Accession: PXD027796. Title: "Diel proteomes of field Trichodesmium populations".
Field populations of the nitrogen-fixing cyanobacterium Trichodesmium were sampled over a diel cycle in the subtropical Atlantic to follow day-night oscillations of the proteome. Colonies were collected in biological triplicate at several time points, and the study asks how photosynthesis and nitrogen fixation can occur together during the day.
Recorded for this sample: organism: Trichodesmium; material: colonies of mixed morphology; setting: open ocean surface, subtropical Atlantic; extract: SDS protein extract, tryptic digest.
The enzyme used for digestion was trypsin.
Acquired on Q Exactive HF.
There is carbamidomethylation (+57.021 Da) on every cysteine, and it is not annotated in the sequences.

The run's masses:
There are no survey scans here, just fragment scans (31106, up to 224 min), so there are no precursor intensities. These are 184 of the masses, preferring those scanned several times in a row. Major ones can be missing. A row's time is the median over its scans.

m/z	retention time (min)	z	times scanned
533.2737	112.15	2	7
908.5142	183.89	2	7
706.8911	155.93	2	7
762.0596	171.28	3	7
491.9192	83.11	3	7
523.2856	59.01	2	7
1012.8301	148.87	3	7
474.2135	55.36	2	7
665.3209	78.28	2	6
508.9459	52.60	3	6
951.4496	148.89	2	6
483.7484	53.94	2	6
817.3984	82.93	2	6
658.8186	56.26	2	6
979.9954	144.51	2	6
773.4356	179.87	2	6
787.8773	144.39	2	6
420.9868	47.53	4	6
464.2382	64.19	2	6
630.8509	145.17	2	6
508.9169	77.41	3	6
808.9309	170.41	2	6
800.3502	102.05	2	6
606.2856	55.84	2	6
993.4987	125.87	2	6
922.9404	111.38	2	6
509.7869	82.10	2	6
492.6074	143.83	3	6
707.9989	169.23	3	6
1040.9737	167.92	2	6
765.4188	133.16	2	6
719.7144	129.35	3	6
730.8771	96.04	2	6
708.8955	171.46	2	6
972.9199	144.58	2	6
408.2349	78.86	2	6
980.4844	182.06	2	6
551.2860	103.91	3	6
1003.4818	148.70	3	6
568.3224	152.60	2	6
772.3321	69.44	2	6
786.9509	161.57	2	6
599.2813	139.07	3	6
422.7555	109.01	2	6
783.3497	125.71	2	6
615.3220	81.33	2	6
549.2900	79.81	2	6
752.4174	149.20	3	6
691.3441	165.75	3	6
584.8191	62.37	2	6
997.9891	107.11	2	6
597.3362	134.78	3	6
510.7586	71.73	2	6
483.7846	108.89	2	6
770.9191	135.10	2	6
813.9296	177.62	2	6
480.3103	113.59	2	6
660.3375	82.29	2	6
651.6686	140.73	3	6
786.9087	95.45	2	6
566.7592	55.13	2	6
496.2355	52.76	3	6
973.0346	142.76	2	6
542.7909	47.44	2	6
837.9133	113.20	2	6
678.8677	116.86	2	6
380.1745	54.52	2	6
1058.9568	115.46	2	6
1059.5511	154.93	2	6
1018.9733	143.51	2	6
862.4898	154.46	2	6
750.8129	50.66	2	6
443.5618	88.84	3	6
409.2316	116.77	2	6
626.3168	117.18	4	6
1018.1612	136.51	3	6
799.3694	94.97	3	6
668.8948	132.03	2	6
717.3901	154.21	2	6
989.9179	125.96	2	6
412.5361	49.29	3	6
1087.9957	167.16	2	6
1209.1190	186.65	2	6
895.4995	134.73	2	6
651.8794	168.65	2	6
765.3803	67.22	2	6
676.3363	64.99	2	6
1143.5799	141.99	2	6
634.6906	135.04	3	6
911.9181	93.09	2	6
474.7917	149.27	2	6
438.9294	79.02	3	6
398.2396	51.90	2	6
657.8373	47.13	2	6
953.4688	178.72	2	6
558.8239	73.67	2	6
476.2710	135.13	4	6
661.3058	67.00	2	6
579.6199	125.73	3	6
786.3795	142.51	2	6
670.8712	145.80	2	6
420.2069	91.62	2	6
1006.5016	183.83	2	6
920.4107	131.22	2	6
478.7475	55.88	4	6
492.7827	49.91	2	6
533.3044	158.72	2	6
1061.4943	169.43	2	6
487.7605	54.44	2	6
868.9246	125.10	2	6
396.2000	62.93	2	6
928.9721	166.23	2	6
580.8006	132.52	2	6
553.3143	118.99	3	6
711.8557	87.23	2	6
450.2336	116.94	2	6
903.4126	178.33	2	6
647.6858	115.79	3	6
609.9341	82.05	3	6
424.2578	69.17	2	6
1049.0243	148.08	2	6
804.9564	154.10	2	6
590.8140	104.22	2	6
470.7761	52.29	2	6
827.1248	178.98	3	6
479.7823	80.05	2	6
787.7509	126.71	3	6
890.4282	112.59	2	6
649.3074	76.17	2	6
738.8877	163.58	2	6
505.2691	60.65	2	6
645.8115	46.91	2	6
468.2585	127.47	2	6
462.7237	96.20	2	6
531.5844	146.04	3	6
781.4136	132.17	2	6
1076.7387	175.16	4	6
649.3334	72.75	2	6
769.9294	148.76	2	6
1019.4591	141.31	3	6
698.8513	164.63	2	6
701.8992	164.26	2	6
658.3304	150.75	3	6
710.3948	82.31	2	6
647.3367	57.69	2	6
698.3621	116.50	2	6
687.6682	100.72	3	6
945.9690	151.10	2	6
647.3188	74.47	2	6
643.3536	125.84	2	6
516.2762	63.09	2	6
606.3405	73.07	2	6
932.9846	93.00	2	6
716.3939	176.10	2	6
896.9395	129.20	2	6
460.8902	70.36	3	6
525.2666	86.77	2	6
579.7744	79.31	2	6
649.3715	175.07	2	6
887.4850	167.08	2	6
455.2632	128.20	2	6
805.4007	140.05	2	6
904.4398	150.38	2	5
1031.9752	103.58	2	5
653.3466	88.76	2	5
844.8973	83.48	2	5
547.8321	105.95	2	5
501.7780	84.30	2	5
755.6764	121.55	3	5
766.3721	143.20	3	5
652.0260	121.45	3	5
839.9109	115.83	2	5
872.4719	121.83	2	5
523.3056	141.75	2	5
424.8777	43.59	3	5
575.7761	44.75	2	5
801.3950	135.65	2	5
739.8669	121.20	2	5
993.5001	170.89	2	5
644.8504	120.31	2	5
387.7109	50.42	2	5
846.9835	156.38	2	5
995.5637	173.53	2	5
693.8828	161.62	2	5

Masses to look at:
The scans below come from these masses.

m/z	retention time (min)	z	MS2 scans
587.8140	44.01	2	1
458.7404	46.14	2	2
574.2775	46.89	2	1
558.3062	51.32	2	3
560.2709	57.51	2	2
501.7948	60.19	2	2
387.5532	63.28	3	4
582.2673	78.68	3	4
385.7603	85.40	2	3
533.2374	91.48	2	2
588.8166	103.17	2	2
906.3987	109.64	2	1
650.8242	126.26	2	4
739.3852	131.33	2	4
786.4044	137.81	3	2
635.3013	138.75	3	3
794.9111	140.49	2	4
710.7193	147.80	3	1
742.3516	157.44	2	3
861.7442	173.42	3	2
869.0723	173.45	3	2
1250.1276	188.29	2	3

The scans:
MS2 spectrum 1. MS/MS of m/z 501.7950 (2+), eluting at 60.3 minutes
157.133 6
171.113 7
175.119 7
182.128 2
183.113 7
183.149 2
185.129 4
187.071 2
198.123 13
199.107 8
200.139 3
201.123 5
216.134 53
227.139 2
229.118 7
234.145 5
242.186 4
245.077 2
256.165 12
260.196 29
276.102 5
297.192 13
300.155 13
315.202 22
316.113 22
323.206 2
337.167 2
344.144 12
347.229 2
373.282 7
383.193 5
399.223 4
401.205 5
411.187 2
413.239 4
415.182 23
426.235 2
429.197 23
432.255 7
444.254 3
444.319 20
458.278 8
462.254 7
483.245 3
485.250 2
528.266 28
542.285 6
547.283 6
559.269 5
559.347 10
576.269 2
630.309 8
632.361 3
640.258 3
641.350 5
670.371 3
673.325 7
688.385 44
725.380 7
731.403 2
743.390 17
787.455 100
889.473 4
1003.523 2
Identified fragments:
m/z 260.196: y2 +IK
m/z 373.282: y3 +L
m/z 444.319: y4 +A
m/z 559.347: y5 +D
m/z 688.385: y6 +E
m/z 787.455: y7 +V
m/z 458.278: y8(2+) +K
m/z 216.134: b2 +SK
m/z 315.202: b3 +V
m/z 559.269: b5 +ED
m/z 630.309: b6 +A
m/z 743.390: b7 +L
m/z 242.186: y2-18
m/z 670.371: y6-18
m/z 198.123: b2-18
m/z 199.107: b2-17
m/z 297.192: b3-18
m/z 426.235: b4-18
m/z 725.380: b7-18
m/z 157.133: internal-AL-28
m/z 185.129: internal-AL
m/z 187.071: internal-DA
m/z 201.123: internal-VE-28
m/z 229.118: internal-VE
m/z 245.077: internal-ED
m/z 300.155: internal-DAL
m/z 316.113: internal-EDA
m/z 344.144: internal-VED
m/z 413.239: internal-DALI
m/z 415.182: internal-VEDA
m/z 429.197: internal-EDAL
Peptide: SKVEDALIK
Est. probability: 99%

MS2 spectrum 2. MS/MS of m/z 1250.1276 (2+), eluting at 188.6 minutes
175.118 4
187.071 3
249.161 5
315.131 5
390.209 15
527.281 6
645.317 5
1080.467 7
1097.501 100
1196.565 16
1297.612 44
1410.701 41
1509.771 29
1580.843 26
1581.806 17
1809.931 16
Identified fragments:
m/z 175.118: y1 +R
m/z 390.209: y3 +SQ
m/z 1097.501: y9
m/z 1196.565: y10 +V
m/z 1297.612: y11 +T
m/z 1410.701: y12 +I
m/z 1509.771: y13 +V
m/z 1809.931: y16 +TQA
m/z 1080.467: y9-17
m/z 249.161: a2
m/z 187.071: internal-GE
m/z 315.131: internal-GEQ
Peptide: YLGEQVTQAVITVPAYFNDSQR
Est. probability: 90%

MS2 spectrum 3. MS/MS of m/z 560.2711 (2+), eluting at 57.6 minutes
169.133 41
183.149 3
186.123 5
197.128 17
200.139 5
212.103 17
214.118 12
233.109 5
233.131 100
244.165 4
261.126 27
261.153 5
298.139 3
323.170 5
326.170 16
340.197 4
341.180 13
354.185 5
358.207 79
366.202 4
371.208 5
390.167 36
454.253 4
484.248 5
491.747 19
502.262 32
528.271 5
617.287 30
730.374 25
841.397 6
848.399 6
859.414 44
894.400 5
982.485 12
Identified fragments:
m/z 261.153: y2 +NK
m/z 358.207: y3 +P
m/z 502.262: y5 +GS
m/z 617.287: y6 +D
m/z 730.374: y7 +I
m/z 859.414: y8 +E
m/z 261.126: b2 +M[+15.9949]I
m/z 390.167: b3 +E
m/z 340.197: y3-18
m/z 341.180: y3-17
m/z 484.248: y5-18
m/z 841.397: y8-18
m/z 197.128: b2-64
m/z 326.170: b3-64
m/z 233.131: a2
m/z 528.271: prec-64(2+)
m/z 212.103: internal-PN
Peptide: M[+15.9949]IEIDGSPNK
Est. probability: 99%

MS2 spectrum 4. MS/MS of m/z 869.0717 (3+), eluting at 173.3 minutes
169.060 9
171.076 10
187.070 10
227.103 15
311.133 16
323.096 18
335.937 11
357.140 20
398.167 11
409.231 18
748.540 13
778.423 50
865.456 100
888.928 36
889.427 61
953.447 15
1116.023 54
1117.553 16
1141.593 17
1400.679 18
Identified fragments:
m/z 778.423: y7
m/z 865.456: y8 +S
m/z 1141.593: y10 +YL
m/z 888.928: y17(2+)
m/z 953.447: y18(2+) +E
m/z 1116.023: y21(2+) +PEV
m/z 187.070: b2 +EG
m/z 169.060: b2-18
m/z 357.140: b4-18
m/z 227.103: internal-PE
m/z 889.427: y17(2+) iso1
Peptide: EGTSPEVEPGVTSGDYLSGFIQGTR plus a sodium ion in place of a proton (+21.982 Da), site not determined
Est. probability: 40%
Competing matches: other [60%]

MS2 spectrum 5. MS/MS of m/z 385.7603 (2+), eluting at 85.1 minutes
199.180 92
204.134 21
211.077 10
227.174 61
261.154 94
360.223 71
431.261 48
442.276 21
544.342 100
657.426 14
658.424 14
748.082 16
Identified fragments:
m/z 261.154: y2 +NK
m/z 360.223: y3 +V
m/z 431.261: y4 +A
m/z 544.342: y5 +I
m/z 657.426: y6 +I
m/z 227.174: b2 +LI
m/z 199.180: a2
Peptide: LIIAVNK
Est. probability: 55%
Competing matches: ILIAVGGK [20%]; LLLGGLGK [5%]; other [20%]

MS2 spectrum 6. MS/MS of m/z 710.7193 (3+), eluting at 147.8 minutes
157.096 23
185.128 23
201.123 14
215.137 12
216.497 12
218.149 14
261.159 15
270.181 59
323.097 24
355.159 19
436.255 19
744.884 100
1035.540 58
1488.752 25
Identified fragments:
m/z 218.149: y2 +AK
m/z 436.255: y4 +AF
m/z 1035.540: y9
m/z 1488.752: y13
m/z 744.884: y13(2+)
m/z 157.096: b2 +GV
m/z 270.181: b3 +L
m/z 201.123: y2-17
m/z 185.128: internal-LA
m/z 215.137: internal-LT
m/z 355.159: internal-PEQ
Peptide: GVLASLTPEQVNEDKIAFAK
Est. probability: 90%

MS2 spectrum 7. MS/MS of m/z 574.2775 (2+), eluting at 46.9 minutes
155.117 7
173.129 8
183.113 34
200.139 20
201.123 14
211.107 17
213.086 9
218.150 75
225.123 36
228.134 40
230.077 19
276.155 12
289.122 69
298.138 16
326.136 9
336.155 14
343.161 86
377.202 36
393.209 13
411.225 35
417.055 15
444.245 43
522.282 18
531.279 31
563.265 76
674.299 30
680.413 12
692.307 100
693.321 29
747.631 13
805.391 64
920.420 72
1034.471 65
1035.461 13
Identified fragments:
m/z 276.155: y2 +EK
m/z 377.202: y3 +T
m/z 563.265: y5 +GE
m/z 692.307: y6 +E
m/z 805.391: y7 +I
m/z 920.420: y8 +D
m/z 1034.471: y9 +N
m/z 228.134: b2 +IN
m/z 343.161: b3 +D
m/z 674.299: y6-18
m/z 211.107: b2-17
m/z 326.136: b3-17
m/z 200.139: a2
m/z 230.077: internal-ND
Peptide: INDIEGETEK
Est. probability: 99%

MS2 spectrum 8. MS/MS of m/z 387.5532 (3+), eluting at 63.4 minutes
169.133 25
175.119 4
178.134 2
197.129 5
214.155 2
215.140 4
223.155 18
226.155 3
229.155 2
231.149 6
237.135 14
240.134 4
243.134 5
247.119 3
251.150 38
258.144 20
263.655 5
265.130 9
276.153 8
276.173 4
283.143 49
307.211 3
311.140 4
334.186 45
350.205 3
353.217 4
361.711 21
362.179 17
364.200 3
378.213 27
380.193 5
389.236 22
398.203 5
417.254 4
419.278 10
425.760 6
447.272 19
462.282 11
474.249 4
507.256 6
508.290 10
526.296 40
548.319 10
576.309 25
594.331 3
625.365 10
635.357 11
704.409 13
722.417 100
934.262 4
Identified fragments:
m/z 276.153: y2 +EK
m/z 389.236: y3 +L
m/z 526.296: y4 +H
m/z 263.655: y4(2+)
m/z 625.365: y5 +V
m/z 722.417: y6 +P
m/z 361.711: y6(2+)
m/z 425.760: y7(2+) +K
m/z 311.140: b2 +YF
m/z 635.357: b5 +KPV
m/z 258.144: y2-18
m/z 508.290: y4-18
m/z 704.409: y6-18
m/z 417.254: y7-17(2+)
m/z 283.143: a2
m/z 169.133: internal-PV-28
m/z 197.129: internal-PV
m/z 215.140: internal-LE-28
m/z 223.155: internal-HL-28
m/z 226.155: internal-KP
m/z 237.135: internal-VH
m/z 243.134: internal-LE
m/z 251.150: internal-HL
m/z 334.186: internal-PVH
m/z 362.179: internal-HLE-18
m/z 380.193: internal-HLE
m/z 447.272: internal-PVHL
m/z 462.282: internal-KPVH
m/z 576.309: internal-PVHLE
Peptide: YFKPVHLEK
Est. probability: 99%

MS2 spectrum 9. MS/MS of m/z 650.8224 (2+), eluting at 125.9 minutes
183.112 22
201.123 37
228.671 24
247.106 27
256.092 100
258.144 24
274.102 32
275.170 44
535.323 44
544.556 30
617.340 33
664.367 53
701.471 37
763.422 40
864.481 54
Identified fragments:
m/z 275.170: y2 +QK
m/z 535.323: y4 +FL
m/z 664.367: y5 +E
m/z 763.422: y6 +V
m/z 864.481: y7 +T
m/z 274.102: b3 +GSE
m/z 258.144: y2-17
m/z 256.092: b3-18
m/z 183.112: internal-TV-18
m/z 201.123: internal-TV
Peptide: GSEYTVEFLQK
Est. probability: 99%

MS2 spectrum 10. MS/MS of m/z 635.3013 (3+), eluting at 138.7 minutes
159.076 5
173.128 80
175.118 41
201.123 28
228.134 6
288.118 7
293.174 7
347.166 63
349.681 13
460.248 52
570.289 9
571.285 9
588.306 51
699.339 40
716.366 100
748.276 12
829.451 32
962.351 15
Identified fragments:
m/z 175.118: y1 +R
m/z 347.166: y3 +GD
m/z 460.248: y4 +I
m/z 588.306: y5 +Q
m/z 716.366: y6 +Q
m/z 829.451: y7 +I
m/z 201.123: b2 +TV
m/z 962.351: b9
m/z 571.285: y5-17
m/z 699.339: y6-17
m/z 349.681: y6-18(2+)
m/z 173.128: a2
m/z 159.076: internal-TG
m/z 288.118: internal-TGE
Peptide: TVTGEDDEDLIQQIGDR
Est. probability: 99%

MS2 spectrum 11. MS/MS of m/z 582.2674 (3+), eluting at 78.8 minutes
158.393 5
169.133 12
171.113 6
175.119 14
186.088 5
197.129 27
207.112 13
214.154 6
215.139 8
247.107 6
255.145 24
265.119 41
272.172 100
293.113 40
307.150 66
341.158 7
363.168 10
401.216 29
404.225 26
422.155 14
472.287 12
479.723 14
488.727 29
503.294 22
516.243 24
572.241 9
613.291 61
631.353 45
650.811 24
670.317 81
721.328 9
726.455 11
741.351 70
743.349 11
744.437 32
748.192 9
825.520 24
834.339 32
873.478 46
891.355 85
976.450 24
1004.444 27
Identified fragments:
m/z 175.119: y1 +R
m/z 272.172: y2 +P
m/z 401.216: y3 +E
m/z 516.243: y4 +D
m/z 613.291: y5 +P
m/z 307.150: y5(2+)
m/z 670.317: y6 +G
m/z 741.351: y7 +A
m/z 834.339: b7
m/z 891.355: b8 +G
m/z 1004.444: b9 +L
m/z 255.145: y2-17
m/z 976.450: a9
m/z 171.113: internal-GL
m/z 186.088: internal-NA
Peptide: FDDRNADGLAGPDEPR
Est. probability: 99%

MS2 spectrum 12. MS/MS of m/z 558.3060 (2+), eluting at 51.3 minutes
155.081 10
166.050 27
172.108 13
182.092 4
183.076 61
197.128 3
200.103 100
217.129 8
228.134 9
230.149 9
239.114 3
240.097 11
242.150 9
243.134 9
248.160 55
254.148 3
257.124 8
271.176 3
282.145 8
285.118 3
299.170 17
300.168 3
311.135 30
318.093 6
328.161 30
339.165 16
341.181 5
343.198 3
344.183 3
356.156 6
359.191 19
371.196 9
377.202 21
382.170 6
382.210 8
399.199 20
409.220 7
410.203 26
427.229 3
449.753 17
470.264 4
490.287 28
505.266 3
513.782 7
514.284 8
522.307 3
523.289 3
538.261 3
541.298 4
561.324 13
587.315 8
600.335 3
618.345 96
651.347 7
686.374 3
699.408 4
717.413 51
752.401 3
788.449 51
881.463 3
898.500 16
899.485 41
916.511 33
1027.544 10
Identified fragments:
m/z 248.160: y2 +TK
m/z 377.202: y3 +E
m/z 490.287: y4 +L
m/z 561.324: y5 +A
m/z 618.345: y6 +G
m/z 717.413: y7 +V
m/z 788.449: y8 +A
m/z 916.511: y9 +Q
m/z 200.103: b2 +AQ
m/z 328.161: b3 +Q
m/z 399.199: b4 +A
m/z 230.149: y2-18
m/z 359.191: y3-18
m/z 600.335: y6-18
m/z 699.408: y7-18
m/z 898.500: y9-18
m/z 899.485: y9-17
m/z 449.753: y9-18(2+)
m/z 1027.544: y10-17
m/z 513.782: y10-18(2+)
m/z 182.092: b2-18
m/z 183.076: b2-17
m/z 311.135: b3-17
m/z 382.170: b4-17
m/z 538.261: b6-17
m/z 172.108: a2
m/z 300.168: a3
m/z 228.134: internal-AVG
m/z 242.150: internal-GAL
m/z 243.134: internal-LE
m/z 257.124: internal-QQ
m/z 299.170: internal-QAV
m/z 344.183: internal-LET
m/z 427.229: internal-QQAV
m/z 514.284: y10-18(2+) iso1
Peptide: AQQAVGALETK
Est. probability: 99%

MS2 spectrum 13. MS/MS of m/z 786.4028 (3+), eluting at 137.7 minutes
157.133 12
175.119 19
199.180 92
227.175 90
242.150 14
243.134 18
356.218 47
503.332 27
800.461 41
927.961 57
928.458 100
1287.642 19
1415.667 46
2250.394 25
Identified fragments: no ion series assigned
Peptide: no peptide assigned

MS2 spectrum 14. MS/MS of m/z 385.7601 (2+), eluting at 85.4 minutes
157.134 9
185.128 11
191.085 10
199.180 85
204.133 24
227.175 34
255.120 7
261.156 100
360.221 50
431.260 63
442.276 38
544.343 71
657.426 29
Identified fragments:
m/z 261.156: y2 +NK
m/z 360.221: y3 +V
m/z 431.260: y4 +A
m/z 544.343: y5 +I
m/z 657.426: y6 +I
m/z 227.175: b2 +LI
m/z 199.180: a2
m/z 157.134: internal-IA-28
m/z 185.128: internal-IA
Peptide: LIIAVNK
Est. probability: 50%
Competing matches: ILIAVGGK [20%]; LLLGGLGK [10%]; IIILNGK [5%]; other [15%]

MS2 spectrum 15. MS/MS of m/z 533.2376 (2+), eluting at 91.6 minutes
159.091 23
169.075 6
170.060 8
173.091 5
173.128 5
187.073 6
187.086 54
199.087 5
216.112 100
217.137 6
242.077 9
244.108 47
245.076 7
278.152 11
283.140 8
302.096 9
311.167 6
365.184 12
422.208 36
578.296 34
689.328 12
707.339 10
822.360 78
Identified fragments:
m/z 278.152: y2 +MK
m/z 365.184: y3 +S
m/z 422.208: y4 +G
m/z 578.296: y6 +GV
m/z 707.339: y7 +E
m/z 822.360: y8 +D
m/z 244.108: b2 +GW
m/z 689.328: y7-18
m/z 216.112: a2
m/z 187.073: internal-EG
m/z 245.076: internal-DE
m/z 302.096: internal-DEG
m/z 159.091: immonium W
Peptide: GWDEGVGSMK
Est. probability: 99%

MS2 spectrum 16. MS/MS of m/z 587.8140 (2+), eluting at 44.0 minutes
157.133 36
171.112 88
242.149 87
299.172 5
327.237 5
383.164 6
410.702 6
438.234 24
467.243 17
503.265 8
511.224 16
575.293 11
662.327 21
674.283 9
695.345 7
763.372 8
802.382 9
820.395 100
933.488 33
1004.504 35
Identified fragments:
m/z 438.234: y4
m/z 575.293: y5 +H
m/z 662.327: y6 +S
m/z 763.372: y7 +T
m/z 820.395: y8 +G
m/z 410.702: y8(2+)
m/z 467.243: y9(2+) +I
m/z 171.112: b2 +AV
m/z 242.149: b3 +A
m/z 802.382: y8-18
m/z 383.164: internal-GTSH
Peptide: AVAIGTSHGAYK
Est. probability: 99%

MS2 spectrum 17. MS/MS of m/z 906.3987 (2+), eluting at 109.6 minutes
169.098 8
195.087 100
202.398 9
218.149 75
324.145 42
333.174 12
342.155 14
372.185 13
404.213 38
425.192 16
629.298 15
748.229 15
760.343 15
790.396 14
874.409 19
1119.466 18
Identified fragments:
m/z 218.149: y2 +AK
m/z 333.174: y3 +D
m/z 404.213: y4 +A
m/z 790.396: y8
m/z 195.087: b2 +HG
m/z 342.155: b3 +F
m/z 629.298: b6 +TSV
m/z 760.343: b7 +M
m/z 324.145: b3-18
m/z 425.192: b4-18
Peptide: HGFTSVMM[+15.9949]DGSLEADAK
Est. probability: 90%
Competing matches: HGFTSVM[+15.9949]MDGSLEADAK [5%]

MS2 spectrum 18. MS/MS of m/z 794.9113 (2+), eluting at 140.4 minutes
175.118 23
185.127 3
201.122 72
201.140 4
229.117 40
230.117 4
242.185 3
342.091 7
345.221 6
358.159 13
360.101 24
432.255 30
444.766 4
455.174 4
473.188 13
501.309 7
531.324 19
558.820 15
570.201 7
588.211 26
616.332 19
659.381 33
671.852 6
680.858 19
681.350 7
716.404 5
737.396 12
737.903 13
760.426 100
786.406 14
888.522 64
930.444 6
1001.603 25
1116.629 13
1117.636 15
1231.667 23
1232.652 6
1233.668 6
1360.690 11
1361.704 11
Identified fragments:
m/z 175.118: y1 +R
m/z 345.221: y3 +AV
m/z 432.255: y4 +S
m/z 531.324: y5 +V
m/z 659.381: y6 +Q
m/z 760.426: y7 +T
m/z 888.522: y8 +K
m/z 444.766: y8(2+)
m/z 1001.603: y9 +L
m/z 501.309: y9(2+)
m/z 1116.629: y10 +D
m/z 558.820: y10(2+)
m/z 1231.667: y11 +D
m/z 616.332: y11(2+)
m/z 1360.690: y12 +E
m/z 680.858: y12(2+)
m/z 737.396: y13(2+) +L
m/z 229.117: b2 +DL
m/z 358.159: b3 +E
m/z 473.188: b4 +D
m/z 588.211: b5 +D
m/z 930.444: b8 +LKT
m/z 671.852: y12-18(2+)
m/z 455.174: b4-18
m/z 570.201: b5-18
m/z 201.122: a2
m/z 786.406: prec-17(2+)
m/z 242.185: internal-LK
m/z 342.091: internal-EDD-18
m/z 360.101: internal-EDD
m/z 737.903: y13(2+) iso1
m/z 1117.636: y10 iso1
m/z 1361.704: y12 iso1
Peptide: DLEDDLKTQVSAVR
Est. probability: 75%
Competing matches: DIEDDLKTQVSAVR [25%]

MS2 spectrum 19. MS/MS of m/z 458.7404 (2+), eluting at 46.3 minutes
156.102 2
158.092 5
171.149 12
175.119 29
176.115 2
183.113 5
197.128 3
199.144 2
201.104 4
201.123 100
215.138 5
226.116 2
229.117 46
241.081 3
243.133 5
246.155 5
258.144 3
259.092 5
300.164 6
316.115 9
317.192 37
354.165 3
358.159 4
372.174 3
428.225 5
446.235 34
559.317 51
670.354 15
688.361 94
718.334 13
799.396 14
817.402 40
Identified fragments:
m/z 175.119: y1 +R
m/z 246.155: y2 +A
m/z 317.192: y3 +A
m/z 446.235: y4 +E
m/z 559.317: y5 +L
m/z 688.361: y6 +E
m/z 817.402: y7 +E
m/z 229.117: b2 +VE
m/z 358.159: b3 +E
m/z 158.092: y1-17
m/z 300.164: y3-17
m/z 428.225: y4-18
m/z 670.354: y6-18
m/z 799.396: y7-18
m/z 201.123: a2
m/z 215.138: internal-EL-28
m/z 241.081: internal-EE-18
m/z 243.133: internal-EL
m/z 259.092: internal-EE
m/z 354.165: internal-EEL-18
m/z 372.174: internal-EEL
Peptide: VEELEAAR
Est. probability: 85%
Competing matches: VEEIEAAR [15%]

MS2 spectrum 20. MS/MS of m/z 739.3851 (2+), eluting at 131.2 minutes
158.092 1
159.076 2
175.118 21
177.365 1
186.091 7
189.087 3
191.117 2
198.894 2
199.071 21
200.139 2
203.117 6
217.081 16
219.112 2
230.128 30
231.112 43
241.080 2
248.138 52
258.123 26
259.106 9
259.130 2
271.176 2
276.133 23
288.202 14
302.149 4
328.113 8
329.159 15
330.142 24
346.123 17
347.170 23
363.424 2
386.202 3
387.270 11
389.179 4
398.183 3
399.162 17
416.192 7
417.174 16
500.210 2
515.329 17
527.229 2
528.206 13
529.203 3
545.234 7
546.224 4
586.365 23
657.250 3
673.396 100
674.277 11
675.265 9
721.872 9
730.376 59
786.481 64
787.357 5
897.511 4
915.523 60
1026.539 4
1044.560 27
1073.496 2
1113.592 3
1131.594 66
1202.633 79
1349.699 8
Identified fragments:
m/z 175.118: y1 +R
m/z 288.202: y2 +L
m/z 387.270: y3 +V
m/z 515.329: y4 +Q
m/z 586.365: y5 +A
m/z 673.396: y6 +S
m/z 786.481: y7 +I
m/z 915.523: y8 +E
m/z 1044.560: y9 +E
m/z 1131.594: y10 +S
m/z 1202.633: y11 +A
m/z 1349.699: y12 +F
m/z 276.133: b2 +QF
m/z 347.170: b3 +A
m/z 158.092: y1-17
m/z 271.176: y2-17
m/z 897.511: y8-18
m/z 1113.592: y10-18
m/z 258.123: b2-18
m/z 259.106: b2-17
m/z 329.159: b3-18
m/z 330.142: b3-17
m/z 416.192: b4-18
m/z 417.174: b4-17
m/z 545.234: b5-18
m/z 674.277: b6-18
m/z 675.265: b6-17
m/z 787.357: b7-18
m/z 248.138: a2
m/z 730.376: prec-18(2+)
m/z 159.076: internal-AS
m/z 189.087: internal-SE-28
m/z 191.117: internal-FA-28
m/z 199.071: internal-SE-18
m/z 217.081: internal-SE
m/z 219.112: internal-FA
m/z 328.113: internal-SEE-18
m/z 346.123: internal-SEE
m/z 386.202: internal-SAQV
Peptide: QFASEEISAQVLR
Est. probability: 99%

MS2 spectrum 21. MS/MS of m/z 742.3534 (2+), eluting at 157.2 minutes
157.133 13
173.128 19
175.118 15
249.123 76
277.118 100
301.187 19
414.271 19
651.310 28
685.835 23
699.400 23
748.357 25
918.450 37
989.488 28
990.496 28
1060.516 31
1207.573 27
Identified fragments: no ion series assigned
Peptide: not identified

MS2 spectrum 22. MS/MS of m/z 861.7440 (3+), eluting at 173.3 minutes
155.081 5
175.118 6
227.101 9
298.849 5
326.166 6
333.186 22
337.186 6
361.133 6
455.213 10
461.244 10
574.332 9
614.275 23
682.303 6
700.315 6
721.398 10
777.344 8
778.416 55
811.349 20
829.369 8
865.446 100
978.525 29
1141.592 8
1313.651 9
Identified fragments:
m/z 175.118: y1 +R
m/z 333.186: y3 +GT
m/z 461.244: y4 +Q
m/z 574.332: y5 +I
m/z 721.398: y6 +F
m/z 778.416: y7 +G
m/z 865.446: y8 +S
m/z 978.525: y9 +L
m/z 1141.592: y10 +Y
m/z 1313.651: y12 +GD
m/z 700.315: b7
m/z 682.303: b7-18
m/z 811.349: b8-18
m/z 155.081: internal-PG
m/z 227.101: internal-PE
m/z 326.166: internal-PEV
m/z 361.133: internal-TSGD
m/z 455.213: internal-PEVE
Peptide: EGTSPEVEPGVTSGDYLSGFIQGTR
Est. probability: 99%

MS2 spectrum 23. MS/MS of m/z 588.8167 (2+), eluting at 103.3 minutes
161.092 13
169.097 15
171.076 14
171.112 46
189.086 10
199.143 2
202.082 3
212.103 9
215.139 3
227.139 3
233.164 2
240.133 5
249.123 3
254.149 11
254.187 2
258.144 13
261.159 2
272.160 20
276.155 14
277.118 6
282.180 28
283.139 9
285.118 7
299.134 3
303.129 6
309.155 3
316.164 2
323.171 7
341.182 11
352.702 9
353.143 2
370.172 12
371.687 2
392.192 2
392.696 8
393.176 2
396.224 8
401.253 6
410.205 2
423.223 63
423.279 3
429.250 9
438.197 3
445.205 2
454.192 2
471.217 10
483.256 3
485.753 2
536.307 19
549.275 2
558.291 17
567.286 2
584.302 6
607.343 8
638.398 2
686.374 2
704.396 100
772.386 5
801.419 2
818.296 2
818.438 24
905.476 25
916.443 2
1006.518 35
Identified fragments:
m/z 276.155: y2 +EK
m/z 423.223: y3 +F
m/z 536.307: y4 +I
m/z 607.343: y5 +A
m/z 704.396: y6 +P
m/z 352.702: y6(2+)
m/z 818.438: y7 +N
m/z 905.476: y8 +S
m/z 1006.518: y9 +T
m/z 171.112: b2 +GI
m/z 272.160: b3 +T
m/z 258.144: y2-18
m/z 801.419: y7-17
m/z 254.149: b3-18
m/z 341.182: b4-18
m/z 161.092: internal-TS-28
m/z 169.097: internal-PA
m/z 171.076: internal-TS-18
m/z 189.086: internal-TS
m/z 202.082: internal-SN
m/z 212.103: internal-NP
m/z 215.139: internal-IT
m/z 233.164: internal-IF-28
m/z 249.123: internal-FE-28
m/z 261.159: internal-IF
m/z 277.118: internal-FE
m/z 282.180: internal-PAI
m/z 283.139: internal-NPA
m/z 285.118: internal-TSN-18
m/z 299.134: internal-SNP
m/z 303.129: internal-TSN
m/z 370.172: internal-SNPA
m/z 396.224: internal-NPAI
m/z 429.250: internal-PAIF
m/z 558.291: internal-PAIFE
Peptide: GITSNPAIFEK
Est. probability: 99%

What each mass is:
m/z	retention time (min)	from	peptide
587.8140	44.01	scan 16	AVAIGTSHGAYK
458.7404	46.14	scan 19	VEELEAAR
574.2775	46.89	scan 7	INDIEGETEK
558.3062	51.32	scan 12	AQQAVGALETK
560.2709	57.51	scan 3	M[+15.9949]IEIDGSPNK
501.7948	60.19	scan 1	SKVEDALIK
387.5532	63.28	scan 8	YFKPVHLEK
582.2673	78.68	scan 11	FDDRNADGLAGPDEPR
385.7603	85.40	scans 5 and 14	LIIAVNK (uncertain)
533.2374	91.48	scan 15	GWDEGVGSMK
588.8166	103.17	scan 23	GITSNPAIFEK
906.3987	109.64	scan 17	HGFTSVMM[+15.9949]DGSLEADAK (site uncertain)
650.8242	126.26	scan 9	GSEYTVEFLQK
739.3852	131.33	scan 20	QFASEEISAQVLR
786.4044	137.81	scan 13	unknown
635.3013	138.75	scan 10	TVTGEDDEDLIQQIGDR
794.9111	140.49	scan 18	DLEDDLKTQVSAVR (I or L uncertain)
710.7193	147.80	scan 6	GVLASLTPEQVNEDKIAFAK
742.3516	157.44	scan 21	unknown
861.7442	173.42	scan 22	EGTSPEVEPGVTSGDYLSGFIQGTR
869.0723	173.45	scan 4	EGTSPEVEPGVTSGDYLSGFIQGTR plus a sodium ion in place of a proton (+21.982 Da), site not determined (only a guess)
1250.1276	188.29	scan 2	YLGEQVTQAVITVPAYFNDSQR